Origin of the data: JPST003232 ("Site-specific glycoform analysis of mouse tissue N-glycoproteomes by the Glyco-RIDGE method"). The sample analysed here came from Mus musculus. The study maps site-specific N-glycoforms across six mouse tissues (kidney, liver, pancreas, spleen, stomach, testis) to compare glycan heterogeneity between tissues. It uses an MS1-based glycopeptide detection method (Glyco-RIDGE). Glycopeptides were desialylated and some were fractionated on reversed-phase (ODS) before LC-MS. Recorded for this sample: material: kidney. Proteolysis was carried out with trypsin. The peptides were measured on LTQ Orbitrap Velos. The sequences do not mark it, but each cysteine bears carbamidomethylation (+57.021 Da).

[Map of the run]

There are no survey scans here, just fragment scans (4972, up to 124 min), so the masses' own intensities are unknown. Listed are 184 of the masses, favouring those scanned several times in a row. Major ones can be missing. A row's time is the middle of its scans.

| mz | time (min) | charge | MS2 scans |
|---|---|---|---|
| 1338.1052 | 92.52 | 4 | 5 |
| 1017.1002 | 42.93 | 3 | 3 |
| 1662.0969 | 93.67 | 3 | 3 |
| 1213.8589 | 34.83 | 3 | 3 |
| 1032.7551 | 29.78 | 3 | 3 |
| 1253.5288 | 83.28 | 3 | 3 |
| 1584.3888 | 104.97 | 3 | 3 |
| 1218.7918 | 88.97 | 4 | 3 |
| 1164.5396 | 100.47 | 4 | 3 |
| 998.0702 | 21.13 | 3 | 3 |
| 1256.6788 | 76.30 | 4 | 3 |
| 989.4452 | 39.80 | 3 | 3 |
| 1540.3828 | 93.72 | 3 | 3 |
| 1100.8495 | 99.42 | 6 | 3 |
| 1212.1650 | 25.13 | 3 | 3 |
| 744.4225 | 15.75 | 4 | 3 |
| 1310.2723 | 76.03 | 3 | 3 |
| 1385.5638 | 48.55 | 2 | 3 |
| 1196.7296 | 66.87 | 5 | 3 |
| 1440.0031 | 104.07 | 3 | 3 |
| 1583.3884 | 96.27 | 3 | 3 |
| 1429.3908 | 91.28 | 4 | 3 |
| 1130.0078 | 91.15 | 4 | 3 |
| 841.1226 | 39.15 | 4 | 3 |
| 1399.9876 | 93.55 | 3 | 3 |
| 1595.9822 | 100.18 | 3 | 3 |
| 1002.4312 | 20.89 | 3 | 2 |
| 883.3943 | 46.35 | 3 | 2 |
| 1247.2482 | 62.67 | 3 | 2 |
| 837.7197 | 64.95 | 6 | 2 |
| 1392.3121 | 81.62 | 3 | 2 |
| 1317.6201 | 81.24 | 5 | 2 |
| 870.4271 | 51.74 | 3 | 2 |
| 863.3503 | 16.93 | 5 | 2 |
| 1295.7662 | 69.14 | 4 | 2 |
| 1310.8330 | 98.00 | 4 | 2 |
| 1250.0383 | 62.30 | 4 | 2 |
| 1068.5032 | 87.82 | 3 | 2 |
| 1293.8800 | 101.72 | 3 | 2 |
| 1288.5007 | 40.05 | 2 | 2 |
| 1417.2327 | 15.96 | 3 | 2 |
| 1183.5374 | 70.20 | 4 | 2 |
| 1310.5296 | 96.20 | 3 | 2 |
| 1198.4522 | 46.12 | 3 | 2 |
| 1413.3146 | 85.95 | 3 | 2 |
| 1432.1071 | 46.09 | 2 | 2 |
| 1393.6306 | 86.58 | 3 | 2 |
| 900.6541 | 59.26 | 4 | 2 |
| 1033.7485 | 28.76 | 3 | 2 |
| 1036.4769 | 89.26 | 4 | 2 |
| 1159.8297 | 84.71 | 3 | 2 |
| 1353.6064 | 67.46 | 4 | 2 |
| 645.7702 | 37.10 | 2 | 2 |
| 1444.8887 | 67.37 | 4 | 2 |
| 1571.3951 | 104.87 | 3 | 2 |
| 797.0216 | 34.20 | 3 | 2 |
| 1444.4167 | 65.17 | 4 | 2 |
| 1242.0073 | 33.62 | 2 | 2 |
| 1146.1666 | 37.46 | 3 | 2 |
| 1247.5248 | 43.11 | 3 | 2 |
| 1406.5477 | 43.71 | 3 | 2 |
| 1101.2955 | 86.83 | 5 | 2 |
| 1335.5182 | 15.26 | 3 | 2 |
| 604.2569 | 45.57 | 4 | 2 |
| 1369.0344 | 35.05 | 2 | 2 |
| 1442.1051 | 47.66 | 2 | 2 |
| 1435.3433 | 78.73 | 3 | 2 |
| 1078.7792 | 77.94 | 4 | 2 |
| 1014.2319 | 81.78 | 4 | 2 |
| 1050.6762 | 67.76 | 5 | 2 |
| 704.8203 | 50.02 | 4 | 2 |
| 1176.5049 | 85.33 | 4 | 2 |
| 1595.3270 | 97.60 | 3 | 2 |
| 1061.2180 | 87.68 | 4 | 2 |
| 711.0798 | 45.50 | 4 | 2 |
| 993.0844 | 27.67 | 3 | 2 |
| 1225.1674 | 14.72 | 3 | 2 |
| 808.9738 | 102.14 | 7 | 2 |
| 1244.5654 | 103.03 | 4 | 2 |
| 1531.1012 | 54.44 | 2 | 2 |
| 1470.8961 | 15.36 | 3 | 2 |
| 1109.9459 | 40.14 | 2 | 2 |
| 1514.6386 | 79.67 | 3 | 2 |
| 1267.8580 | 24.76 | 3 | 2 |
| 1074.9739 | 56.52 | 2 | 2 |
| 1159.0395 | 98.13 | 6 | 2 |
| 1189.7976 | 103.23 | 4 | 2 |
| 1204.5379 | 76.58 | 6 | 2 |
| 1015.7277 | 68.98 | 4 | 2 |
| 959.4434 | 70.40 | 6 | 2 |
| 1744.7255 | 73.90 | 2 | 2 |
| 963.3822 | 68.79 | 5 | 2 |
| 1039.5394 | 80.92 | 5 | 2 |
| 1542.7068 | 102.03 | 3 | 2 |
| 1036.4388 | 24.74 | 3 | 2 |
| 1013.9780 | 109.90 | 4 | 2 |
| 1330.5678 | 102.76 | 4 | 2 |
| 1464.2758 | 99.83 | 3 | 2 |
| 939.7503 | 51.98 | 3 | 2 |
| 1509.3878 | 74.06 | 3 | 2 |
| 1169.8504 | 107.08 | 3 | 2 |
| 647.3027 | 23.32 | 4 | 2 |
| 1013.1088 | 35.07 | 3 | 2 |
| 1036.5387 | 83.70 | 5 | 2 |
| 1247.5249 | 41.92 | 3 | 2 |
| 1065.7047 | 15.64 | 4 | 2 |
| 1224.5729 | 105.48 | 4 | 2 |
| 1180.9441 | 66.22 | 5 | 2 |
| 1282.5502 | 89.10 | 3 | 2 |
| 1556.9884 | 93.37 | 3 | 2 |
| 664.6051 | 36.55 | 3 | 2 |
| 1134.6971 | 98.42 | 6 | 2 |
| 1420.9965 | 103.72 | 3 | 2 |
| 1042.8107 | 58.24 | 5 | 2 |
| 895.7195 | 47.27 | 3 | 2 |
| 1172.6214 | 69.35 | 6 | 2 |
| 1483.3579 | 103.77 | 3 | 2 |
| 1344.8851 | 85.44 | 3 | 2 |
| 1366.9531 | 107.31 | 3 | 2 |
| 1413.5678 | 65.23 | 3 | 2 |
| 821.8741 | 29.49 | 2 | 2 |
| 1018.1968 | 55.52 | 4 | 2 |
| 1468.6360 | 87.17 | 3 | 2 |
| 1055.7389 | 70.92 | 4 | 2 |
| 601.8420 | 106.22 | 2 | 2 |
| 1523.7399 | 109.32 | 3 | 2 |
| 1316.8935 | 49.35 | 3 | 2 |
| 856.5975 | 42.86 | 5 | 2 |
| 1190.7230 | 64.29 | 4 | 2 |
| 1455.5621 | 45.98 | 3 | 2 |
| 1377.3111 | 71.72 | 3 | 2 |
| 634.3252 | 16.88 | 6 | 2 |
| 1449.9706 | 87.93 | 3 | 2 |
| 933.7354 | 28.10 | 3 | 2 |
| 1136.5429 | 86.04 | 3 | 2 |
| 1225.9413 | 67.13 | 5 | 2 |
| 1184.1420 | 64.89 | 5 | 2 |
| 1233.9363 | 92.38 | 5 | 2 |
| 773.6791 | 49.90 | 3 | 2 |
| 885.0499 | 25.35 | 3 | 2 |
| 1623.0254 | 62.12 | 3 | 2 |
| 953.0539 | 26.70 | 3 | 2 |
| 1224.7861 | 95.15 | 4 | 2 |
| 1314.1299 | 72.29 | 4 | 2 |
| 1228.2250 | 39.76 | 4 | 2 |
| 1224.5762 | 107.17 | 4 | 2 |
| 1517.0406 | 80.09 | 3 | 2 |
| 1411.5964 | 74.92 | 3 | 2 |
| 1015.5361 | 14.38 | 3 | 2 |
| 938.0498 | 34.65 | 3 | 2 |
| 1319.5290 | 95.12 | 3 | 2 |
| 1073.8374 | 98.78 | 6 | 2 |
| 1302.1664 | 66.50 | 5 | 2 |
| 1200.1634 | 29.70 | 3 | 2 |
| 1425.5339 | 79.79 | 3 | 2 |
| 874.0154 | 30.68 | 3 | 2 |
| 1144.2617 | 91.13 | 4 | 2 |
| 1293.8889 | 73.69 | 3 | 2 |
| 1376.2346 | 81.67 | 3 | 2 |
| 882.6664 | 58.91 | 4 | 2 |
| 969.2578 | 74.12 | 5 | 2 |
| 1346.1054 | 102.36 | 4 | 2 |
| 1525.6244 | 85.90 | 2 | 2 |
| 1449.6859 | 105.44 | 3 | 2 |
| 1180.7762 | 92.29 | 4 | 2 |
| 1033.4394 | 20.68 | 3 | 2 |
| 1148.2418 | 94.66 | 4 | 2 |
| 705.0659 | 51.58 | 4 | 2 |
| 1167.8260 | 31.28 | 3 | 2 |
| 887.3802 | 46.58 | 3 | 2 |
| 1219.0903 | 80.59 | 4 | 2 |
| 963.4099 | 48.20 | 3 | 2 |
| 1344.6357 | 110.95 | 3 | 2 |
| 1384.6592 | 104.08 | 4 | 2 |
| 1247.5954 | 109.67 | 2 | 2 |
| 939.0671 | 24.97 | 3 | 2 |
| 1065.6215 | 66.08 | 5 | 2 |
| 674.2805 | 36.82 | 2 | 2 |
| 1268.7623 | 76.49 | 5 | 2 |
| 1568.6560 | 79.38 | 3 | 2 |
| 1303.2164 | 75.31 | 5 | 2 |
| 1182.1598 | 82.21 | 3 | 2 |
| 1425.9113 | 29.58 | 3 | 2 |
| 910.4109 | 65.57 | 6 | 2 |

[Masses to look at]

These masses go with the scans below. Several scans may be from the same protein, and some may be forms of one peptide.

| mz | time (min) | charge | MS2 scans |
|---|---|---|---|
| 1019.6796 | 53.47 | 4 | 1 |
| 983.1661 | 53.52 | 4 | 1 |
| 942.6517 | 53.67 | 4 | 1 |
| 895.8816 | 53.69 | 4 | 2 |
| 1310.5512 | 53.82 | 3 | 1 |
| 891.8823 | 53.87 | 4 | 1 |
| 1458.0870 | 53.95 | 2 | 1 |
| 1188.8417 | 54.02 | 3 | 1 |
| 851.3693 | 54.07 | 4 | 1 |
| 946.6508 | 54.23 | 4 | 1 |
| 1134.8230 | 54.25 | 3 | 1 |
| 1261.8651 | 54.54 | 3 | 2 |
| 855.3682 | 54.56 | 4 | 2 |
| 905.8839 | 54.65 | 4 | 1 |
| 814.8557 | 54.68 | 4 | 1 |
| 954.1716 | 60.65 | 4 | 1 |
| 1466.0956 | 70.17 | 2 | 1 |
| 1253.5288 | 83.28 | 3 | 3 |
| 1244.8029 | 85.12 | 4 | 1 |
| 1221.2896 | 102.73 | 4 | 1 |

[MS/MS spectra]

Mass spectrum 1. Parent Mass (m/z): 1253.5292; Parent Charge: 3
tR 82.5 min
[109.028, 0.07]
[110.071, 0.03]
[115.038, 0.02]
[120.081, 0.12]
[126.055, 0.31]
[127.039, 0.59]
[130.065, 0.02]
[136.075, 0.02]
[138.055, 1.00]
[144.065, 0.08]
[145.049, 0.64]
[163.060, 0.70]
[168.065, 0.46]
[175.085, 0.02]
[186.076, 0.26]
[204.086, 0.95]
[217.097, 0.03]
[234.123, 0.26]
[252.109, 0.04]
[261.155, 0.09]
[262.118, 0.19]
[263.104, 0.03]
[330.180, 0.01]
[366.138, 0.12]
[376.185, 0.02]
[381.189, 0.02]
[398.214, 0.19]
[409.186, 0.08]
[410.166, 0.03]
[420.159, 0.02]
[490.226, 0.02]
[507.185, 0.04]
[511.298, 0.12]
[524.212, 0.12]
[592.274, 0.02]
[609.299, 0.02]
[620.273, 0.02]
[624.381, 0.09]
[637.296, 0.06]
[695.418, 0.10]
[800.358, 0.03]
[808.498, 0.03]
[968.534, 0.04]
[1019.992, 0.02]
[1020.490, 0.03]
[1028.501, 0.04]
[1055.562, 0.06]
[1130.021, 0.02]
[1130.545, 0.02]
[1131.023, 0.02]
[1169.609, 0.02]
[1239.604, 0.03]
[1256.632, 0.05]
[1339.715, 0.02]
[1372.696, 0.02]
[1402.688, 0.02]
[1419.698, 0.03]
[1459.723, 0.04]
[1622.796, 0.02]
Interpretation: not identified

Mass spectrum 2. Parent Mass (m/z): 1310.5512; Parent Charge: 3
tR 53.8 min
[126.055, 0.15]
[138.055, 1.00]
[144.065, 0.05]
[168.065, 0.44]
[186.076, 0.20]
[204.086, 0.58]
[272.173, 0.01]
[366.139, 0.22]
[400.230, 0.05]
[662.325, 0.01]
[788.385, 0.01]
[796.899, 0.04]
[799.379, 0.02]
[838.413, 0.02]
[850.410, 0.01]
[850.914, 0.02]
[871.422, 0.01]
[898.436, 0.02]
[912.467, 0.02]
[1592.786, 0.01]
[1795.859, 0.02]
Interpretation: NSTQHIIHFDQPR with an N-glycan of about 2337 Da, composition not settled [0.90]
Fragment assignments:
[126.055, 0.15] = ?
[138.055, 1.00] = HexNAc fragment oxonium
[144.065, 0.05] = HexNAc fragment oxonium
[168.065, 0.44] = HexNAc-2H2O oxonium
[186.076, 0.20] = HexNAc-H2O oxonium
[204.086, 0.58] = HexNAc oxonium
[272.173, 0.01] = y2
[366.139, 0.22] = HexHexNAc oxonium
[400.230, 0.05] = y3
[662.325, 0.01] = y5
[788.385, 0.01] = ?
[796.899, 0.04] = Y0^2
[799.379, 0.02] = y6
[838.413, 0.02] = ?
[850.410, 0.01] = ?
[850.914, 0.02] = ?
[871.422, 0.01] = ?
[898.436, 0.02] = Y1^2
[912.467, 0.02] = y7
[1592.786, 0.01] = Y0
[1795.859, 0.02] = Y1

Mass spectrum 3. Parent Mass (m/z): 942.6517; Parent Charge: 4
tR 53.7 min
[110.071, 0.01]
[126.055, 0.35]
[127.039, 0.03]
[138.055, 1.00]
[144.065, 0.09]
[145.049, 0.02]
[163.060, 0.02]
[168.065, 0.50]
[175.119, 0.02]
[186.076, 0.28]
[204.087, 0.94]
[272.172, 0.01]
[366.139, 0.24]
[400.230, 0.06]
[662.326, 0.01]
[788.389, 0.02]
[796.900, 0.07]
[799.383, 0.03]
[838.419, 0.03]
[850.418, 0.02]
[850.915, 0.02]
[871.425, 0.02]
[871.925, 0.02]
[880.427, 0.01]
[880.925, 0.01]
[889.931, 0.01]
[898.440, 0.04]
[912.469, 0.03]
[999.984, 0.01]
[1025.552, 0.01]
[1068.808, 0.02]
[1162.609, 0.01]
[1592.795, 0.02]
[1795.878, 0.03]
Interpretation: NSTQHIIHFDQPR carrying about 2175 Da of N-glycan of unsettled composition [0.90]
Fragment assignments:
[110.071, 0.01] = imm H
[126.055, 0.35] = ?
[127.039, 0.03] = ?
[138.055, 1.00] = HexNAc fragment oxonium
[144.065, 0.09] = HexNAc fragment oxonium
[145.049, 0.02] = ?
[163.060, 0.02] = ?
[168.065, 0.50] = HexNAc-2H2O oxonium
[175.119, 0.02] = y1
[186.076, 0.28] = HexNAc-H2O oxonium
[204.087, 0.94] = HexNAc oxonium
[272.172, 0.01] = y2
[366.139, 0.24] = HexHexNAc oxonium
[400.230, 0.06] = y3
[662.326, 0.01] = y5
[788.389, 0.02] = ?
[796.900, 0.07] = Y0^2
[799.383, 0.03] = y6
[838.419, 0.03] = ?
[850.418, 0.02] = ?
[850.915, 0.02] = ?
[871.425, 0.02] = ?
[871.925, 0.02] = ?
[880.427, 0.01] = ?
[880.925, 0.01] = ?
[889.931, 0.01] = ?
[898.440, 0.04] = Y1^2
[912.469, 0.03] = y7
[999.984, 0.01] = Y2^2
[1025.552, 0.01] = y8
[1068.808, 0.02] = ?
[1162.609, 0.01] = y9
[1592.795, 0.02] = Y0
[1795.878, 0.03] = Y1

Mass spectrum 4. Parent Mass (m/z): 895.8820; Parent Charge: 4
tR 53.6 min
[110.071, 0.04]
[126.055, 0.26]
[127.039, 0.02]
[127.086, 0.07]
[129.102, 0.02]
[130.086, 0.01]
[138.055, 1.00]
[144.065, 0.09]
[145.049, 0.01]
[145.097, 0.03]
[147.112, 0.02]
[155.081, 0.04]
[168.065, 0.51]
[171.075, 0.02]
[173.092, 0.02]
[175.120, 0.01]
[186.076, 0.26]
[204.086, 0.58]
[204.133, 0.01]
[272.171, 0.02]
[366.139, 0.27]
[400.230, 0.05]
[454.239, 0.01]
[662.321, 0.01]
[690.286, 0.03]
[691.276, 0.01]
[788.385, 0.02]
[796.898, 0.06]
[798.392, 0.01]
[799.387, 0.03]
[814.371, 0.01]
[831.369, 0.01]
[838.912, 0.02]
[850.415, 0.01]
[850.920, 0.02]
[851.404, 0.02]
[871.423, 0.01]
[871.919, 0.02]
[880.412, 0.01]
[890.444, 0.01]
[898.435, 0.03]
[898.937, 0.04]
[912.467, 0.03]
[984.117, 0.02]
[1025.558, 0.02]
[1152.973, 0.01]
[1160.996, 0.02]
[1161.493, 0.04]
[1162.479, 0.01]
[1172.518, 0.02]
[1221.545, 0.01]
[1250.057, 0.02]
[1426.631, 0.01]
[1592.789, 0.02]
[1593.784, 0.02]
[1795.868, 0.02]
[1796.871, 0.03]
Interpretation: N(HexNAc5Hex6)STQHIIHFDQPR [0.90]
Fragment assignments:
[110.071, 0.04] = imm H
[126.055, 0.26] = ?
[127.039, 0.02] = ?
[127.086, 0.07] = ?
[129.102, 0.02] = ?
[130.086, 0.01] = ?
[138.055, 1.00] = HexNAc fragment oxonium
[144.065, 0.09] = HexNAc fragment oxonium
[145.049, 0.01] = ?
[145.097, 0.03] = ?
[147.112, 0.02] = ?
[155.081, 0.04] = ?
[168.065, 0.51] = HexNAc-2H2O oxonium
[171.075, 0.02] = ?
[173.092, 0.02] = ?
[175.120, 0.01] = y1
[186.076, 0.26] = HexNAc-H2O oxonium
[204.086, 0.58] = HexNAc oxonium
[204.133, 0.01] = ?
[272.171, 0.02] = y2
[366.139, 0.27] = HexHexNAc oxonium
[400.230, 0.05] = y3
[454.239, 0.01] = ?
[662.321, 0.01] = y5
[690.286, 0.03] = ?
[691.276, 0.01] = ?
[788.385, 0.02] = ?
[796.898, 0.06] = Y0^2
[798.392, 0.01] = ?
[799.387, 0.03] = y6
[814.371, 0.01] = ?
[831.369, 0.01] = ?
[838.912, 0.02] = ?
[850.415, 0.01] = ?
[850.920, 0.02] = ?
[851.404, 0.02] = ?
[871.423, 0.01] = ?
[871.919, 0.02] = ?
[880.412, 0.01] = ?
[890.444, 0.01] = ?
[898.435, 0.03] = Y1^2
[898.937, 0.04] = Y1^2+i
[912.467, 0.03] = y7
[984.117, 0.02] = ?
[1025.558, 0.02] = y8
[1152.973, 0.01] = ?
[1160.996, 0.02] = ?
[1161.493, 0.04] = ?
[1162.479, 0.01] = ?
[1172.518, 0.02] = ?
[1221.545, 0.01] = ?
[1250.057, 0.02] = ?
[1426.631, 0.01] = ?
[1592.789, 0.02] = Y0
[1593.784, 0.02] = Y0+i
[1795.868, 0.02] = Y1
[1796.871, 0.03] = Y1+i

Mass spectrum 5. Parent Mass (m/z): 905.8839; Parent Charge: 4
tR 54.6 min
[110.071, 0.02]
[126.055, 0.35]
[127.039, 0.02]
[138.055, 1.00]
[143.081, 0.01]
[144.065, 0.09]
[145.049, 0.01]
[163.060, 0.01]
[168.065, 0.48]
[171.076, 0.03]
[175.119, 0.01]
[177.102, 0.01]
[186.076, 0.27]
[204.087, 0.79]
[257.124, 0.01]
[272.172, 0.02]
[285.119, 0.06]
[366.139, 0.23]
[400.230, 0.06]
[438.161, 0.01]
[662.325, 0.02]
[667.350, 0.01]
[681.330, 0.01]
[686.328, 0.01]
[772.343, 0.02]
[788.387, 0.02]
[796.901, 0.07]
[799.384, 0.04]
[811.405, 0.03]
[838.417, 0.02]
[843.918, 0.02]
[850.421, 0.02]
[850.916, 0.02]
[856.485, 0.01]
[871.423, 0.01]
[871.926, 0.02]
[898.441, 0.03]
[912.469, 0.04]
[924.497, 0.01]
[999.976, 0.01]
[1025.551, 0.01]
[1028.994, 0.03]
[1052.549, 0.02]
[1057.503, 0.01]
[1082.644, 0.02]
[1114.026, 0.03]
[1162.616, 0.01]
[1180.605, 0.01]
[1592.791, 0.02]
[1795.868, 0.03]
Interpretation: NSTQHIIHFDQPR with an N-glycan of about 2028 Da, composition not settled [0.90]
Fragment assignments:
[110.071, 0.02] = imm H
[126.055, 0.35] = ?
[127.039, 0.02] = ?
[138.055, 1.00] = HexNAc fragment oxonium
[143.081, 0.01] = ?
[144.065, 0.09] = HexNAc fragment oxonium
[145.049, 0.01] = ?
[163.060, 0.01] = ?
[168.065, 0.48] = HexNAc-2H2O oxonium
[171.076, 0.03] = ?
[175.119, 0.01] = y1
[177.102, 0.01] = ?
[186.076, 0.27] = HexNAc-H2O oxonium
[204.087, 0.79] = HexNAc oxonium
[257.124, 0.01] = ?
[272.172, 0.02] = y2
[285.119, 0.06] = b3-18
[366.139, 0.23] = HexHexNAc oxonium
[400.230, 0.06] = y3
[438.161, 0.01] = ?
[662.325, 0.02] = y5
[667.350, 0.01] = ?
[681.330, 0.01] = b6
[686.328, 0.01] = ?
[772.343, 0.02] = ?
[788.387, 0.02] = ?
[796.901, 0.07] = Y0^2
[799.384, 0.04] = y6
[811.405, 0.03] = ?
[838.417, 0.02] = ?
[843.918, 0.02] = ?
[850.421, 0.02] = ?
[850.916, 0.02] = ?
[856.485, 0.01] = ?
[871.423, 0.01] = ?
[871.926, 0.02] = ?
[898.441, 0.03] = Y1^2
[912.469, 0.04] = y7
[924.497, 0.01] = ?
[999.976, 0.01] = Y2^2
[1025.551, 0.01] = y8
[1028.994, 0.03] = ?
[1052.549, 0.02] = ?
[1057.503, 0.01] = ?
[1082.644, 0.02] = ?
[1114.026, 0.03] = ?
[1162.616, 0.01] = y9
[1180.605, 0.01] = ?
[1592.791, 0.02] = Y0
[1795.868, 0.03] = Y1

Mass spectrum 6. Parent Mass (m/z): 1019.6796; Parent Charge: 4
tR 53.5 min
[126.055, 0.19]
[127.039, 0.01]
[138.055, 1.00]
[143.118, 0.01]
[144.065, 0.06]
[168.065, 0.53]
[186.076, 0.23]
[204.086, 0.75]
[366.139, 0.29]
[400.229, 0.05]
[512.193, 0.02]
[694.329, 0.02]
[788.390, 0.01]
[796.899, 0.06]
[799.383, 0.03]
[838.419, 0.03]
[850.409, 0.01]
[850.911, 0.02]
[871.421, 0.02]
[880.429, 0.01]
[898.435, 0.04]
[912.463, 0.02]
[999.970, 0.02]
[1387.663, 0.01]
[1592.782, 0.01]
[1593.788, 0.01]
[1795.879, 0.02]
Interpretation: NSTQHIIHFDQPR plus an N-glycan near 2483 Da; its composition is open [0.90]
Fragment assignments:
[126.055, 0.19] = ?
[127.039, 0.01] = ?
[138.055, 1.00] = HexNAc fragment oxonium
[143.118, 0.01] = ?
[144.065, 0.06] = HexNAc fragment oxonium
[168.065, 0.53] = HexNAc-2H2O oxonium
[186.076, 0.23] = HexNAc-H2O oxonium
[204.086, 0.75] = HexNAc oxonium
[366.139, 0.29] = HexHexNAc oxonium
[400.229, 0.05] = y3
[512.193, 0.02] = HexHexNAcFuc oxonium
[694.329, 0.02] = ?
[788.390, 0.01] = ?
[796.899, 0.06] = Y0^2
[799.383, 0.03] = y6
[838.419, 0.03] = ?
[850.409, 0.01] = ?
[850.911, 0.02] = ?
[871.421, 0.02] = ?
[880.429, 0.01] = ?
[898.435, 0.04] = Y1^2
[912.463, 0.02] = y7
[999.970, 0.02] = Y2^2
[1387.663, 0.01] = ?
[1592.782, 0.01] = Y0
[1593.788, 0.01] = Y0+i
[1795.879, 0.02] = Y1

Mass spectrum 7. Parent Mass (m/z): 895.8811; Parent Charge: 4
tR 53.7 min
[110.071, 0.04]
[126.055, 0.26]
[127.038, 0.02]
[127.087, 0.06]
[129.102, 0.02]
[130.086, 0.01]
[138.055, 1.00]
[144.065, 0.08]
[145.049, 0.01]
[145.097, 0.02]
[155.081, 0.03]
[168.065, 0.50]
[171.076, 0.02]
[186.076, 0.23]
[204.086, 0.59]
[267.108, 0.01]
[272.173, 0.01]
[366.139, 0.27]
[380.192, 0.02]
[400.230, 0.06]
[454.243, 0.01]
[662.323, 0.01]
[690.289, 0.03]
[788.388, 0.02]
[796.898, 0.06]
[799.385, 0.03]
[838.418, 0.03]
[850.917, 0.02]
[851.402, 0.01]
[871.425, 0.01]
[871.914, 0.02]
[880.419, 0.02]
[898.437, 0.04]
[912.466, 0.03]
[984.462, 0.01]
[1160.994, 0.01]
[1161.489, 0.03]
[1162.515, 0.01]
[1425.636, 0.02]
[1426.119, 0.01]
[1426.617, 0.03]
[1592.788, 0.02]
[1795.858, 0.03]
Interpretation: N(HexNAc5Hex6)STQHIIHFDQPR [0.90]
Fragment assignments:
[110.071, 0.04] = imm H
[126.055, 0.26] = ?
[127.038, 0.02] = ?
[127.087, 0.06] = ?
[129.102, 0.02] = ?
[130.086, 0.01] = ?
[138.055, 1.00] = HexNAc fragment oxonium
[144.065, 0.08] = HexNAc fragment oxonium
[145.049, 0.01] = ?
[145.097, 0.02] = ?
[155.081, 0.03] = ?
[168.065, 0.50] = HexNAc-2H2O oxonium
[171.076, 0.02] = ?
[186.076, 0.23] = HexNAc-H2O oxonium
[204.086, 0.59] = HexNAc oxonium
[267.108, 0.01] = ?
[272.173, 0.01] = y2
[366.139, 0.27] = HexHexNAc oxonium
[380.192, 0.02] = ?
[400.230, 0.06] = y3
[454.243, 0.01] = ?
[662.323, 0.01] = y5
[690.289, 0.03] = ?
[788.388, 0.02] = ?
[796.898, 0.06] = Y0^2
[799.385, 0.03] = y6
[838.418, 0.03] = ?
[850.917, 0.02] = ?
[851.402, 0.01] = ?
[871.425, 0.01] = ?
[871.914, 0.02] = ?
[880.419, 0.02] = ?
[898.437, 0.04] = Y1^2
[912.466, 0.03] = y7
[984.462, 0.01] = ?
[1160.994, 0.01] = ?
[1161.489, 0.03] = ?
[1162.515, 0.01] = ?
[1425.636, 0.02] = ?
[1426.119, 0.01] = ?
[1426.617, 0.03] = ?
[1592.788, 0.02] = Y0
[1795.858, 0.03] = Y1

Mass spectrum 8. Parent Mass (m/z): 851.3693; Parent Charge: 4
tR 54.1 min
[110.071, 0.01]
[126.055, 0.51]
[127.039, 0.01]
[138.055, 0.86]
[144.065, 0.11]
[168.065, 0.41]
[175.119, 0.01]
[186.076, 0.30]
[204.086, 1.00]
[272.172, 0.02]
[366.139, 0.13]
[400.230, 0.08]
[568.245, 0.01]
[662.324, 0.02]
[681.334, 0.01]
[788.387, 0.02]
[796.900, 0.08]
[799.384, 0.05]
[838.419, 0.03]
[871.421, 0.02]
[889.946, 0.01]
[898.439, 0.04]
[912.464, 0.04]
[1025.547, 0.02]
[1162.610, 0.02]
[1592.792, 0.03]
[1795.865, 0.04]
Interpretation: NSTQHIIHFDQPR, glycosylated (about 1810 Da of glycan, composition uncertain) [0.90]
Fragment assignments:
[110.071, 0.01] = imm H
[126.055, 0.51] = ?
[127.039, 0.01] = ?
[138.055, 0.86] = HexNAc fragment oxonium
[144.065, 0.11] = HexNAc fragment oxonium
[168.065, 0.41] = HexNAc-2H2O oxonium
[175.119, 0.01] = y1
[186.076, 0.30] = HexNAc-H2O oxonium
[204.086, 1.00] = HexNAc oxonium
[272.172, 0.02] = y2
[366.139, 0.13] = HexHexNAc oxonium
[400.230, 0.08] = y3
[568.245, 0.01] = b5
[662.324, 0.02] = y5
[681.334, 0.01] = b6
[788.387, 0.02] = ?
[796.900, 0.08] = Y0^2
[799.384, 0.05] = y6
[838.419, 0.03] = ?
[871.421, 0.02] = ?
[889.946, 0.01] = ?
[898.439, 0.04] = Y1^2
[912.464, 0.04] = y7
[1025.547, 0.02] = y8
[1162.610, 0.02] = y9
[1592.792, 0.03] = Y0
[1795.865, 0.04] = Y1

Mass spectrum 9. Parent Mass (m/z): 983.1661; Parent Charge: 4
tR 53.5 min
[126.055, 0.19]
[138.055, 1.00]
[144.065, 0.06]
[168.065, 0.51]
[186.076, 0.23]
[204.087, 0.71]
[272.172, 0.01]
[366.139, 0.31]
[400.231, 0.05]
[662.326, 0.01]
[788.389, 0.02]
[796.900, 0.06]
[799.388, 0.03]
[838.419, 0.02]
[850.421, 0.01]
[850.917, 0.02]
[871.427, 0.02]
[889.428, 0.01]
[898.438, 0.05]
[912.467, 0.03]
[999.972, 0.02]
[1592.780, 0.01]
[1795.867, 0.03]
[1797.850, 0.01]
Interpretation: NSTQHIIHFDQPR, glycosylated (about 2337 Da of glycan, composition uncertain) [0.90]
Fragment assignments:
[126.055, 0.19] = ?
[138.055, 1.00] = HexNAc fragment oxonium
[144.065, 0.06] = HexNAc fragment oxonium
[168.065, 0.51] = HexNAc-2H2O oxonium
[186.076, 0.23] = HexNAc-H2O oxonium
[204.087, 0.71] = HexNAc oxonium
[272.172, 0.01] = y2
[366.139, 0.31] = HexHexNAc oxonium
[400.231, 0.05] = y3
[662.326, 0.01] = y5
[788.389, 0.02] = ?
[796.900, 0.06] = Y0^2
[799.388, 0.03] = y6
[838.419, 0.02] = ?
[850.421, 0.01] = ?
[850.917, 0.02] = ?
[871.427, 0.02] = ?
[889.428, 0.01] = ?
[898.438, 0.05] = Y1^2
[912.467, 0.03] = y7
[999.972, 0.02] = Y2^2
[1592.780, 0.01] = ?
[1795.867, 0.03] = Y1
[1797.850, 0.01] = ?

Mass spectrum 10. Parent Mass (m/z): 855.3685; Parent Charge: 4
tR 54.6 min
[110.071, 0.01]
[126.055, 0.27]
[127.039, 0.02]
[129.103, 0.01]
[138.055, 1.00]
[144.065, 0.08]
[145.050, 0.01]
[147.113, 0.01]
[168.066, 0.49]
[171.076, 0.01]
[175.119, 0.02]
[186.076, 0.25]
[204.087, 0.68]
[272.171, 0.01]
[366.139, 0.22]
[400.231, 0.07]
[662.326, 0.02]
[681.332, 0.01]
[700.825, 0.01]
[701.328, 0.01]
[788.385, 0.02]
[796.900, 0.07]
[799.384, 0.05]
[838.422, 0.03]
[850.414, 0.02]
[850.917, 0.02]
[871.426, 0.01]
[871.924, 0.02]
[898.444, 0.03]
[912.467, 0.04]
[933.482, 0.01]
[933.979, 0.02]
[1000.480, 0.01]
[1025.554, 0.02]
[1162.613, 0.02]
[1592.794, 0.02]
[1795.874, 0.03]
Interpretation: N(HexNAc5Hex5)STQHIIHFDQPR [0.90]
Fragment assignments:
[110.071, 0.01] = imm H
[126.055, 0.27] = ?
[127.039, 0.02] = ?
[129.103, 0.01] = ?
[138.055, 1.00] = HexNAc fragment oxonium
[144.065, 0.08] = HexNAc fragment oxonium
[145.050, 0.01] = ?
[147.113, 0.01] = ?
[168.066, 0.49] = HexNAc-2H2O oxonium
[171.076, 0.01] = ?
[175.119, 0.02] = y1
[186.076, 0.25] = HexNAc-H2O oxonium
[204.087, 0.68] = HexNAc oxonium
[272.171, 0.01] = y2
[366.139, 0.22] = HexHexNAc oxonium
[400.231, 0.07] = y3
[662.326, 0.02] = y5
[681.332, 0.01] = b6
[700.825, 0.01] = ?
[701.328, 0.01] = b12-17^2
[788.385, 0.02] = ?
[796.900, 0.07] = Y0^2
[799.384, 0.05] = y6
[838.422, 0.03] = ?
[850.414, 0.02] = ?
[850.917, 0.02] = ?
[871.426, 0.01] = ?
[871.924, 0.02] = ?
[898.444, 0.03] = Y1^2
[912.467, 0.04] = y7
[933.482, 0.01] = ?
[933.979, 0.02] = ?
[1000.480, 0.01] = ?
[1025.554, 0.02] = y8
[1162.613, 0.02] = y9
[1592.794, 0.02] = Y0
[1795.874, 0.03] = Y1

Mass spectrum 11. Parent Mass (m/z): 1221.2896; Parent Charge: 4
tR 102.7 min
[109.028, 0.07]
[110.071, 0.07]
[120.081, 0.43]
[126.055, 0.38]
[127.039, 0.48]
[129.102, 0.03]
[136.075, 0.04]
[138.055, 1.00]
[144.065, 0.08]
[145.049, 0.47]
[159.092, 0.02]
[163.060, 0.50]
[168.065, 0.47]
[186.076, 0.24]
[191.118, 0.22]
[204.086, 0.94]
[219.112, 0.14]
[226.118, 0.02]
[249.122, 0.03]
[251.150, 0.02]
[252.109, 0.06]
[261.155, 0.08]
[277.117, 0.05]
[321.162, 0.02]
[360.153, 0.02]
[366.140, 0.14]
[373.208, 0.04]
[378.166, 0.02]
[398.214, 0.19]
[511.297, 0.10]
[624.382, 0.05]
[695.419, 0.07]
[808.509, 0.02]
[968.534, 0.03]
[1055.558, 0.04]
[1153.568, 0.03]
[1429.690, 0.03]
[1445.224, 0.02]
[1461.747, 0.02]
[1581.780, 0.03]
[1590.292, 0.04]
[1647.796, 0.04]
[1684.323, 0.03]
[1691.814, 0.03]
Interpretation: AFFETTASIRNFFDLYSN(HexNAc2Hex8)SCIALLHNK [0.90]
Fragment assignments:
[109.028, 0.07] = ?
[110.071, 0.07] = imm H
[120.081, 0.43] = imm F
[126.055, 0.38] = ?
[127.039, 0.48] = ?
[129.102, 0.03] = y1-18
[136.075, 0.04] = imm Y
[138.055, 1.00] = HexNAc fragment oxonium
[144.065, 0.08] = HexNAc fragment oxonium
[145.049, 0.47] = ?
[159.092, 0.02] = ?
[163.060, 0.50] = ?
[168.065, 0.47] = HexNAc-2H2O oxonium
[186.076, 0.24] = HexNAc-H2O oxonium
[191.118, 0.22] = a2
[204.086, 0.94] = HexNAc oxonium
[219.112, 0.14] = b2
[226.118, 0.02] = ?
[249.122, 0.03] = internal FE-28
[251.150, 0.02] = internal LH
[252.109, 0.06] = internal HN
[261.155, 0.08] = y2
[277.117, 0.05] = internal FE
[321.162, 0.02] = ?
[360.153, 0.02] = internal FET-18
[366.140, 0.14] = HexHexNAc oxonium
[373.208, 0.04] = internal TASI
[378.166, 0.02] = internal FET
[398.214, 0.19] = y3
[511.297, 0.10] = y4
[624.382, 0.05] = y5
[695.419, 0.07] = y6
[808.509, 0.02] = y7
[968.534, 0.03] = y8
[1055.558, 0.04] = y9
[1153.568, 0.03] = ?
[1429.690, 0.03] = ?
[1445.224, 0.02] = ?
[1461.747, 0.02] = ?
[1581.780, 0.03] = ?
[1590.292, 0.04] = Y0^2
[1647.796, 0.04] = ?
[1684.323, 0.03] = ?
[1691.814, 0.03] = Y1^2

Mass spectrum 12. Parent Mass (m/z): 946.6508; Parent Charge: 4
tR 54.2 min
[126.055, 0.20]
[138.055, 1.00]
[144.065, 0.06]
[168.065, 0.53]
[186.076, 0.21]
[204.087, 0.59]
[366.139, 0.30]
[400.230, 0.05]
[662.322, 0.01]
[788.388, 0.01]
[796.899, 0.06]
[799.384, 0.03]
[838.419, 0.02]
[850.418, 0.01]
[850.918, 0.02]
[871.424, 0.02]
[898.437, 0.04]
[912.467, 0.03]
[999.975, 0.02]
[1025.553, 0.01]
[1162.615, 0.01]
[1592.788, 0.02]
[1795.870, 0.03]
Interpretation: N(HexNAc6Hex6)STQHIIHFDQPR [0.90]
Fragment assignments:
[126.055, 0.20] = ?
[138.055, 1.00] = HexNAc fragment oxonium
[144.065, 0.06] = HexNAc fragment oxonium
[168.065, 0.53] = HexNAc-2H2O oxonium
[186.076, 0.21] = HexNAc-H2O oxonium
[204.087, 0.59] = HexNAc oxonium
[366.139, 0.30] = HexHexNAc oxonium
[400.230, 0.05] = y3
[662.322, 0.01] = y5
[788.388, 0.01] = ?
[796.899, 0.06] = Y0^2
[799.384, 0.03] = y6
[838.419, 0.02] = ?
[850.418, 0.01] = ?
[850.918, 0.02] = ?
[871.424, 0.02] = ?
[898.437, 0.04] = Y1^2
[912.467, 0.03] = y7
[999.975, 0.02] = Y2^2
[1025.553, 0.01] = y8
[1162.615, 0.01] = y9
[1592.788, 0.02] = Y0
[1795.870, 0.03] = Y1

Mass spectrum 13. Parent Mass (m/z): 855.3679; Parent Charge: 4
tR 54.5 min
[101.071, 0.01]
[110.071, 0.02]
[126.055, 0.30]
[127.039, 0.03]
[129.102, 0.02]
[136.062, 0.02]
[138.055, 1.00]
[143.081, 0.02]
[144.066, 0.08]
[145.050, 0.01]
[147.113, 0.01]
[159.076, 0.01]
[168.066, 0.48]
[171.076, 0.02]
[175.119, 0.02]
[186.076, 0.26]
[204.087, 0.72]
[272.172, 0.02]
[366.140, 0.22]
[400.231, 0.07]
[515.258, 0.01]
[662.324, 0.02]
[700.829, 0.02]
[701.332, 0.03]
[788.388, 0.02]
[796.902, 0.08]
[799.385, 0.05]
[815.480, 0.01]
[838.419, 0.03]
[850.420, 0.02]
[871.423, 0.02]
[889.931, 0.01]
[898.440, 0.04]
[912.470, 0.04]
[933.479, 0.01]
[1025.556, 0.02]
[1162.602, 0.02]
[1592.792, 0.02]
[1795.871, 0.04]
Interpretation: N(HexNAc5Hex5)STQHIIHFDQPR [0.90]
Fragment assignments:
[101.071, 0.01] = imm Q
[110.071, 0.02] = imm H
[126.055, 0.30] = ?
[127.039, 0.03] = ?
[129.102, 0.02] = ?
[136.062, 0.02] = ?
[138.055, 1.00] = HexNAc fragment oxonium
[143.081, 0.02] = ?
[144.066, 0.08] = HexNAc fragment oxonium
[145.050, 0.01] = ?
[147.113, 0.01] = ?
[159.076, 0.01] = ?
[168.066, 0.48] = HexNAc-2H2O oxonium
[171.076, 0.02] = ?
[175.119, 0.02] = y1
[186.076, 0.26] = HexNAc-H2O oxonium
[204.087, 0.72] = HexNAc oxonium
[272.172, 0.02] = y2
[366.140, 0.22] = HexHexNAc oxonium
[400.231, 0.07] = y3
[515.258, 0.01] = y4
[662.324, 0.02] = y5
[700.829, 0.02] = ?
[701.332, 0.03] = b12-17^2
[788.388, 0.02] = ?
[796.902, 0.08] = Y0^2
[799.385, 0.05] = y6
[815.480, 0.01] = ?
[838.419, 0.03] = ?
[850.420, 0.02] = ?
[871.423, 0.02] = ?
[889.931, 0.01] = ?
[898.440, 0.04] = Y1^2
[912.470, 0.04] = y7
[933.479, 0.01] = ?
[1025.556, 0.02] = y8
[1162.602, 0.02] = ?
[1592.792, 0.02] = Y0
[1795.871, 0.04] = Y1

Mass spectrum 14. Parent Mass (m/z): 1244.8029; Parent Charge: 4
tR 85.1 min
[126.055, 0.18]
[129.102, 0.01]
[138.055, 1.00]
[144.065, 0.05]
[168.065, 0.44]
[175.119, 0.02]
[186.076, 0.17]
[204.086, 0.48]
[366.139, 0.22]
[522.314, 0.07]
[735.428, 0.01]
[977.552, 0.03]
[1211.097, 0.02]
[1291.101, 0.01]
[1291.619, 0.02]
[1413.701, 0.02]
Interpretation: unknown

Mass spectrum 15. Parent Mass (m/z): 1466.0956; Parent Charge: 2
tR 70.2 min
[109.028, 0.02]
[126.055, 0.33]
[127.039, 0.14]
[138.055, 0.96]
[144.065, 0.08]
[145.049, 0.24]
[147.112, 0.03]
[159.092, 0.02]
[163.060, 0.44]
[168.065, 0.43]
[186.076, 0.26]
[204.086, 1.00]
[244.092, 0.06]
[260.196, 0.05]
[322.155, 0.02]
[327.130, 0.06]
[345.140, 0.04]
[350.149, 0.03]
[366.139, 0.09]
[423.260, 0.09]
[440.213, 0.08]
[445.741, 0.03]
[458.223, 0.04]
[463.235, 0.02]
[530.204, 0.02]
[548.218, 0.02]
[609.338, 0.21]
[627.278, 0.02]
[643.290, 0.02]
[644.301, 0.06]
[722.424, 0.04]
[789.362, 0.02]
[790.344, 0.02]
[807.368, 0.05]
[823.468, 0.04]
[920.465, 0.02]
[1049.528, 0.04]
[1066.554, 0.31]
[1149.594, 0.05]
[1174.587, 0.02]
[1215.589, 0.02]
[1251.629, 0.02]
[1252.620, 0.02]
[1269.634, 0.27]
Interpretation: N(HexNAc2Hex9)ETIWYLK [0.90]
Fragment assignments:
[109.028, 0.02] = ?
[126.055, 0.33] = ?
[127.039, 0.14] = ?
[138.055, 0.96] = HexNAc fragment oxonium
[144.065, 0.08] = HexNAc fragment oxonium
[145.049, 0.24] = ?
[147.112, 0.03] = y1
[159.092, 0.02] = imm W
[163.060, 0.44] = ?
[168.065, 0.43] = HexNAc-2H2O oxonium
[186.076, 0.26] = HexNAc-H2O oxonium
[204.086, 1.00] = HexNAc oxonium
[244.092, 0.06] = b2
[260.196, 0.05] = y2
[322.155, 0.02] = internal WY-28
[327.130, 0.06] = b3-18
[345.140, 0.04] = b3
[350.149, 0.03] = internal WY
[366.139, 0.09] = HexHexNAc oxonium
[423.260, 0.09] = y3
[440.213, 0.08] = b4-18
[445.741, 0.03] = ?
[458.223, 0.04] = b4
[463.235, 0.02] = internal IWY
[530.204, 0.02] = ?
[548.218, 0.02] = ?
[609.338, 0.21] = y4
[627.278, 0.02] = b5-17
[643.290, 0.02] = ?
[644.301, 0.06] = b5
[722.424, 0.04] = y5
[789.362, 0.02] = b6-18
[790.344, 0.02] = b6-17
[807.368, 0.05] = b6
[823.468, 0.04] = y6
[920.465, 0.02] = ?
[1049.528, 0.04] = ?
[1066.554, 0.31] = Y0
[1149.594, 0.05] = ?
[1174.587, 0.02] = ?
[1215.589, 0.02] = ?
[1251.629, 0.02] = ?
[1252.620, 0.02] = ?
[1269.634, 0.27] = Y1

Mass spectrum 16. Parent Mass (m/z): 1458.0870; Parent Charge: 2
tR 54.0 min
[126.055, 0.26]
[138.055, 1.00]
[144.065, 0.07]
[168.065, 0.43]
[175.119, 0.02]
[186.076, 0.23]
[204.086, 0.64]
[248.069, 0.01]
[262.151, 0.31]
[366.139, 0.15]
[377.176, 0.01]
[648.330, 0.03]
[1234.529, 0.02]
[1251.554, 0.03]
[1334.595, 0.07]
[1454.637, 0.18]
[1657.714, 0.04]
Interpretation: SCIN(HexNAc5Hex4)ESAIDSR [0.90]
Fragment assignments:
[126.055, 0.26] = ?
[138.055, 1.00] = HexNAc fragment oxonium
[144.065, 0.07] = HexNAc fragment oxonium
[168.065, 0.43] = HexNAc-2H2O oxonium
[175.119, 0.02] = y1
[186.076, 0.23] = HexNAc-H2O oxonium
[204.086, 0.64] = HexNAc oxonium
[248.069, 0.01] = b2
[262.151, 0.31] = y2
[366.139, 0.15] = HexHexNAc oxonium
[377.176, 0.01] = y3
[648.330, 0.03] = y6
[1234.529, 0.02] = ?
[1251.554, 0.03] = Y0
[1334.595, 0.07] = ?
[1454.637, 0.18] = Y1
[1657.714, 0.04] = Y2

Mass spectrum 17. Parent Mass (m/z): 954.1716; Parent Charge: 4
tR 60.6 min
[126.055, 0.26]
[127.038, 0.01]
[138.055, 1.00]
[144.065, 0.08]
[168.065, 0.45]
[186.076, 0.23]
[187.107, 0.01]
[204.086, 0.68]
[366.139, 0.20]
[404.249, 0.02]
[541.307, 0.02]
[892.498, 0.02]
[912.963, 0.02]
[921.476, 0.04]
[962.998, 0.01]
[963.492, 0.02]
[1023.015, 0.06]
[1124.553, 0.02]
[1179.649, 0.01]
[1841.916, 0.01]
Interpretation: SVAQNYSSITHLHSIGK carrying about 1972 Da of N-glycan of unsettled composition [0.90]
Fragment assignments:
[126.055, 0.26] = ?
[127.038, 0.01] = ?
[138.055, 1.00] = HexNAc fragment oxonium
[144.065, 0.08] = HexNAc fragment oxonium
[168.065, 0.45] = HexNAc-2H2O oxonium
[186.076, 0.23] = HexNAc-H2O oxonium
[187.107, 0.01] = b2
[204.086, 0.68] = HexNAc oxonium
[366.139, 0.20] = HexHexNAc oxonium
[404.249, 0.02] = y4
[541.307, 0.02] = y5
[892.498, 0.02] = y8
[912.963, 0.02] = ?
[921.476, 0.04] = Y0^2
[962.998, 0.01] = ?
[963.492, 0.02] = ?
[1023.015, 0.06] = Y1^2
[1124.553, 0.02] = Y2^2
[1179.649, 0.01] = y11
[1841.916, 0.01] = ?

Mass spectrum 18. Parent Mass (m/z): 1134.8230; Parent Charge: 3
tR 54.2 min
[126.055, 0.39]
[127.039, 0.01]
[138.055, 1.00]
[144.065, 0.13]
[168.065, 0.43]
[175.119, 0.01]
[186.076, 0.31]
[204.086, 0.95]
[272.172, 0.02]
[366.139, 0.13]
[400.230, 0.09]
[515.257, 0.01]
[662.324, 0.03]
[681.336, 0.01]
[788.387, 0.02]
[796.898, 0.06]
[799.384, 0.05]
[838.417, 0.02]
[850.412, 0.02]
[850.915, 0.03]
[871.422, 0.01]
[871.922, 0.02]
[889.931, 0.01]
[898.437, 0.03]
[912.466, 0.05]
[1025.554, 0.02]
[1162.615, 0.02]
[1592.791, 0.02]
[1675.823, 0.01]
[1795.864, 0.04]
Interpretation: NSTQHIIHFDQPR carrying about 1810 Da of N-glycan of unsettled composition [0.90]
Fragment assignments:
[126.055, 0.39] = ?
[127.039, 0.01] = ?
[138.055, 1.00] = HexNAc fragment oxonium
[144.065, 0.13] = HexNAc fragment oxonium
[168.065, 0.43] = HexNAc-2H2O oxonium
[175.119, 0.01] = y1
[186.076, 0.31] = HexNAc-H2O oxonium
[204.086, 0.95] = HexNAc oxonium
[272.172, 0.02] = y2
[366.139, 0.13] = HexHexNAc oxonium
[400.230, 0.09] = y3
[515.257, 0.01] = y4
[662.324, 0.03] = y5
[681.336, 0.01] = b6
[788.387, 0.02] = ?
[796.898, 0.06] = Y0^2
[799.384, 0.05] = y6
[838.417, 0.02] = ?
[850.412, 0.02] = ?
[850.915, 0.03] = ?
[871.422, 0.01] = ?
[871.922, 0.02] = ?
[889.931, 0.01] = ?
[898.437, 0.03] = Y1^2
[912.466, 0.05] = y7
[1025.554, 0.02] = y8
[1162.615, 0.02] = y9
[1592.791, 0.02] = Y0
[1675.823, 0.01] = ?
[1795.864, 0.04] = Y1

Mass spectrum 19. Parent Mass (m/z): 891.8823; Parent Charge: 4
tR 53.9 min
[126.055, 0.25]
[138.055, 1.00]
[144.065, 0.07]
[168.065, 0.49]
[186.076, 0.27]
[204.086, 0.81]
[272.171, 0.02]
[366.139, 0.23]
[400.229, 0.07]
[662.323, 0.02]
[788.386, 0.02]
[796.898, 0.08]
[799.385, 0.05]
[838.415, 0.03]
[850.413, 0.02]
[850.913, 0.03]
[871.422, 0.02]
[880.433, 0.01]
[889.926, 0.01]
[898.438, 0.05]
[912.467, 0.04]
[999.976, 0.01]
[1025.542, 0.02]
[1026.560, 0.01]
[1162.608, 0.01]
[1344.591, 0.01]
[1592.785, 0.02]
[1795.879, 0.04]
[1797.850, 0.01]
Interpretation: NSTQHIIHFDQPR carrying about 1972 Da of N-glycan of unsettled composition [0.90]
Fragment assignments:
[126.055, 0.25] = ?
[138.055, 1.00] = HexNAc fragment oxonium
[144.065, 0.07] = HexNAc fragment oxonium
[168.065, 0.49] = HexNAc-2H2O oxonium
[186.076, 0.27] = HexNAc-H2O oxonium
[204.086, 0.81] = HexNAc oxonium
[272.171, 0.02] = y2
[366.139, 0.23] = HexHexNAc oxonium
[400.229, 0.07] = y3
[662.323, 0.02] = y5
[788.386, 0.02] = ?
[796.898, 0.08] = Y0^2
[799.385, 0.05] = y6
[838.415, 0.03] = ?
[850.413, 0.02] = ?
[850.913, 0.03] = ?
[871.422, 0.02] = ?
[880.433, 0.01] = ?
[889.926, 0.01] = ?
[898.438, 0.05] = Y1^2
[912.467, 0.04] = y7
[999.976, 0.01] = Y2^2
[1025.542, 0.02] = y8
[1026.560, 0.01] = ?
[1162.608, 0.01] = y9
[1344.591, 0.01] = ?
[1592.785, 0.02] = Y0
[1795.879, 0.04] = Y1
[1797.850, 0.01] = ?

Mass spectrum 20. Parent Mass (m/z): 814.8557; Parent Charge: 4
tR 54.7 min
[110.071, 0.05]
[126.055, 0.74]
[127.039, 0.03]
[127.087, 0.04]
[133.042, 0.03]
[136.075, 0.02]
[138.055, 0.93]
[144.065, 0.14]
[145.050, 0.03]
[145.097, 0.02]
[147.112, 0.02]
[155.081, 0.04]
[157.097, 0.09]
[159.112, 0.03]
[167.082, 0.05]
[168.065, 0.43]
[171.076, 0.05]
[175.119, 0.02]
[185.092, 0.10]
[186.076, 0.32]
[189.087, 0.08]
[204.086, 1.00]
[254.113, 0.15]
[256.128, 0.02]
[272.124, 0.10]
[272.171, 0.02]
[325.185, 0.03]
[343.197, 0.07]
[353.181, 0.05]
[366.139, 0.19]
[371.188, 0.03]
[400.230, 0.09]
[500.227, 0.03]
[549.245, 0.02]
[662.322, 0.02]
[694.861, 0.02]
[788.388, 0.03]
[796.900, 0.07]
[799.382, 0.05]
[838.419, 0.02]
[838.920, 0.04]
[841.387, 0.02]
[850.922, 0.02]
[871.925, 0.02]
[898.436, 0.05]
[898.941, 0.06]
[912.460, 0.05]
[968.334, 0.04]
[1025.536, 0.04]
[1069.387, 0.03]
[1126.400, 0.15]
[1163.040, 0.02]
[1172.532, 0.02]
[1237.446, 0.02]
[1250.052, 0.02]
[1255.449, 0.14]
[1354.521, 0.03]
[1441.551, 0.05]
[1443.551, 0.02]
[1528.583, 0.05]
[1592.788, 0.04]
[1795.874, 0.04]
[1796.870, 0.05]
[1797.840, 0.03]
Interpretation: N(HexNAc5Hex4)STQHIIHFDQPR [0.90]
Fragment assignments:
[110.071, 0.05] = imm H
[126.055, 0.74] = ?
[127.039, 0.03] = ?
[127.087, 0.04] = ?
[133.042, 0.03] = ?
[136.075, 0.02] = ?
[138.055, 0.93] = HexNAc fragment oxonium
[144.065, 0.14] = HexNAc fragment oxonium
[145.050, 0.03] = ?
[145.097, 0.02] = ?
[147.112, 0.02] = ?
[155.081, 0.04] = ?
[157.097, 0.09] = ?
[159.112, 0.03] = ?
[167.082, 0.05] = ?
[168.065, 0.43] = HexNAc-2H2O oxonium
[171.076, 0.05] = internal ST-18
[175.119, 0.02] = y1
[185.092, 0.10] = ?
[186.076, 0.32] = HexNAc-H2O oxonium
[189.087, 0.08] = internal ST
[204.086, 1.00] = HexNAc oxonium
[254.113, 0.15] = ?
[256.128, 0.02] = ?
[272.124, 0.10] = ?
[272.171, 0.02] = y2
[325.185, 0.03] = ?
[343.197, 0.07] = ?
[353.181, 0.05] = ?
[366.139, 0.19] = HexHexNAc oxonium
[371.188, 0.03] = ?
[400.230, 0.09] = y3
[500.227, 0.03] = ?
[549.245, 0.02] = ?
[662.322, 0.02] = y5
[694.861, 0.02] = ?
[788.388, 0.03] = ?
[796.900, 0.07] = Y0^2
[799.382, 0.05] = y6
[838.419, 0.02] = ?
[838.920, 0.04] = ?
[841.387, 0.02] = ?
[850.922, 0.02] = ?
[871.925, 0.02] = ?
[898.436, 0.05] = Y1^2
[898.941, 0.06] = Y1^2+i
[912.460, 0.05] = y7
[968.334, 0.04] = ?
[1025.536, 0.04] = y8
[1069.387, 0.03] = ?
[1126.400, 0.15] = ?
[1163.040, 0.02] = ?
[1172.532, 0.02] = ?
[1237.446, 0.02] = ?
[1250.052, 0.02] = ?
[1255.449, 0.14] = ?
[1354.521, 0.03] = ?
[1441.551, 0.05] = ?
[1443.551, 0.02] = ?
[1528.583, 0.05] = ?
[1592.788, 0.04] = Y0
[1795.874, 0.04] = Y1
[1796.870, 0.05] = Y1+i
[1797.840, 0.03] = ?

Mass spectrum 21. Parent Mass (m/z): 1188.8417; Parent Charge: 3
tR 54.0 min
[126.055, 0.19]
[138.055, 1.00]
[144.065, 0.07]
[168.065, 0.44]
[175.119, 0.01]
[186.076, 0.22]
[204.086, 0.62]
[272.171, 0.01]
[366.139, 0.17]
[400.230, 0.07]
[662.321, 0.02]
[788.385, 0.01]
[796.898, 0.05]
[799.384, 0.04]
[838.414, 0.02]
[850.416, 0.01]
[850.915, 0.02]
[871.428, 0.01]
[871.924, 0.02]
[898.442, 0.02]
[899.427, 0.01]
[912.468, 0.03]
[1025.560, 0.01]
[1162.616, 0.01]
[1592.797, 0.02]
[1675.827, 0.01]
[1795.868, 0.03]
Interpretation: NSTQHIIHFDQPR with an N-glycan of about 1972 Da, composition not settled [0.90]
Fragment assignments:
[126.055, 0.19] = ?
[138.055, 1.00] = HexNAc fragment oxonium
[144.065, 0.07] = HexNAc fragment oxonium
[168.065, 0.44] = HexNAc-2H2O oxonium
[175.119, 0.01] = y1
[186.076, 0.22] = HexNAc-H2O oxonium
[204.086, 0.62] = HexNAc oxonium
[272.171, 0.01] = y2
[366.139, 0.17] = HexHexNAc oxonium
[400.230, 0.07] = y3
[662.321, 0.02] = y5
[788.385, 0.01] = ?
[796.898, 0.05] = Y0^2
[799.384, 0.04] = y6
[838.414, 0.02] = ?
[850.416, 0.01] = ?
[850.915, 0.02] = ?
[871.428, 0.01] = ?
[871.924, 0.02] = ?
[898.442, 0.02] = Y1^2
[899.427, 0.01] = ?
[912.468, 0.03] = y7
[1025.560, 0.01] = y8
[1162.616, 0.01] = y9
[1592.797, 0.02] = Y0
[1675.827, 0.01] = ?
[1795.868, 0.03] = Y1

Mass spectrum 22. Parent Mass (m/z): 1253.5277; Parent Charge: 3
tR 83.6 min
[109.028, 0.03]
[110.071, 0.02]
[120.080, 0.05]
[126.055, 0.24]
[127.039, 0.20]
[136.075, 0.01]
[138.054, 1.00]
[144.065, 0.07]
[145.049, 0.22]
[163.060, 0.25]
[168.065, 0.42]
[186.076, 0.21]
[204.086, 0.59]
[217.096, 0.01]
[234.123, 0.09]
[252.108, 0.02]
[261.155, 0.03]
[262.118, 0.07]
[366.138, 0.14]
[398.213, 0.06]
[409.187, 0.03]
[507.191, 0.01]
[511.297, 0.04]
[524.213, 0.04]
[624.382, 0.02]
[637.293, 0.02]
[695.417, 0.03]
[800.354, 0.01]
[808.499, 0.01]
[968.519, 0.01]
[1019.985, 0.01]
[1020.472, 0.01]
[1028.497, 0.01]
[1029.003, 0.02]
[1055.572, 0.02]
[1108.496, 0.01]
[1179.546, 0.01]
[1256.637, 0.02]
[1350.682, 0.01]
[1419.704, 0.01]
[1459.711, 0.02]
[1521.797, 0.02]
Interpretation: not identified

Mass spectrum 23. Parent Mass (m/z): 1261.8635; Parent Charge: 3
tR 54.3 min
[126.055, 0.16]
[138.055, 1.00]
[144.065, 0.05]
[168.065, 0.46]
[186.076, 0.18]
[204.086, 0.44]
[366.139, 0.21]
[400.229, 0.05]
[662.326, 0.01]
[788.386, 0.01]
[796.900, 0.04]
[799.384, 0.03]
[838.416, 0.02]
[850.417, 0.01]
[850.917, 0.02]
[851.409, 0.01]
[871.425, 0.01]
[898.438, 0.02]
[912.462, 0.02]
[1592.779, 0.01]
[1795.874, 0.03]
Interpretation: N(HexNAc6Hex6)STQHIIHFDQPR [0.90]
Fragment assignments:
[126.055, 0.16] = ?
[138.055, 1.00] = HexNAc fragment oxonium
[144.065, 0.05] = HexNAc fragment oxonium
[168.065, 0.46] = HexNAc-2H2O oxonium
[186.076, 0.18] = HexNAc-H2O oxonium
[204.086, 0.44] = HexNAc oxonium
[366.139, 0.21] = HexHexNAc oxonium
[400.229, 0.05] = y3
[662.326, 0.01] = y5
[788.386, 0.01] = ?
[796.900, 0.04] = Y0^2
[799.384, 0.03] = y6
[838.416, 0.02] = ?
[850.417, 0.01] = ?
[850.917, 0.02] = ?
[851.409, 0.01] = ?
[871.425, 0.01] = ?
[898.438, 0.02] = Y1^2
[912.462, 0.02] = y7
[1592.779, 0.01] = Y0
[1795.874, 0.03] = Y1

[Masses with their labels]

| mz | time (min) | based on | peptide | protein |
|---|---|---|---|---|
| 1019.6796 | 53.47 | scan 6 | NSTQHIIHFDQPR carrying about 2483 Da of N-glycan of unsettled composition | Mme |
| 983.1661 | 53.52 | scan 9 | NSTQHIIHFDQPR plus an N-glycan near 2337 Da; its composition is open | Mme |
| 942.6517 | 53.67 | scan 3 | NSTQHIIHFDQPR carrying about 2175 Da of N-glycan of unsettled composition | Mme |
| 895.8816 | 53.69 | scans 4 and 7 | N(HexNAc5Hex6)STQHIIHFDQPR | Mme |
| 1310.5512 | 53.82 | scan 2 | NSTQHIIHFDQPR carrying about 2337 Da of N-glycan of unsettled composition | Mme |
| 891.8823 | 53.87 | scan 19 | NSTQHIIHFDQPR plus an N-glycan near 1972 Da; its composition is open | Mme |
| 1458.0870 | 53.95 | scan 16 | SCIN(HexNAc5Hex4)ESAIDSR | Mme |
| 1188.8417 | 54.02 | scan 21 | NSTQHIIHFDQPR with an N-glycan of about 1972 Da, composition not settled | Mme |
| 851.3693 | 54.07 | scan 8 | NSTQHIIHFDQPR, glycosylated (about 1810 Da of glycan, composition uncertain) | Mme |
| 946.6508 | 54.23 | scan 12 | N(HexNAc6Hex6)STQHIIHFDQPR | Mme |
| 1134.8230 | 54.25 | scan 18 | NSTQHIIHFDQPR plus an N-glycan near 1810 Da; its composition is open | Mme |
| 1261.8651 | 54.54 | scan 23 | N(HexNAc6Hex6)STQHIIHFDQPR | Mme |
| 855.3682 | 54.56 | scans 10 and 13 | N(HexNAc5Hex5)STQHIIHFDQPR | Mme |
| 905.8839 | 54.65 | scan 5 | NSTQHIIHFDQPR plus an N-glycan near 2028 Da; its composition is open | Mme |
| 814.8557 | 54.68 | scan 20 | N(HexNAc5Hex4)STQHIIHFDQPR | Mme |
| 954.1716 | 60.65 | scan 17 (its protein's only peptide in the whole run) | SVAQNYSSITHLHSIGK, glycosylated (about 1972 Da of glycan, composition uncertain) | Cpm (rests on one peptide) |
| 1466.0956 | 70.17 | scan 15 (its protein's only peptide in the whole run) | N(HexNAc2Hex9)ETIWYLK | Atp6v0e1 (rests on one peptide) |
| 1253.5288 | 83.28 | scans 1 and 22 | not assigned | - |
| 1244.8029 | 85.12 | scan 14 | not assigned | - |
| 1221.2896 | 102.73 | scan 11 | AFFETTASIRNFFDLYSN(HexNAc2Hex8)SCIALLHNK | Ugt1a2 |

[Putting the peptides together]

- Scans 2, 3, 4, 5, 6, 7, 8, 9, 10, 12, 13, 16, 18, 19, 20, 21 and 23: 2 peptides of Neprilysin (Mme, Q61391). These scans cover residues 142-152 and 211-223 of its 750 residues.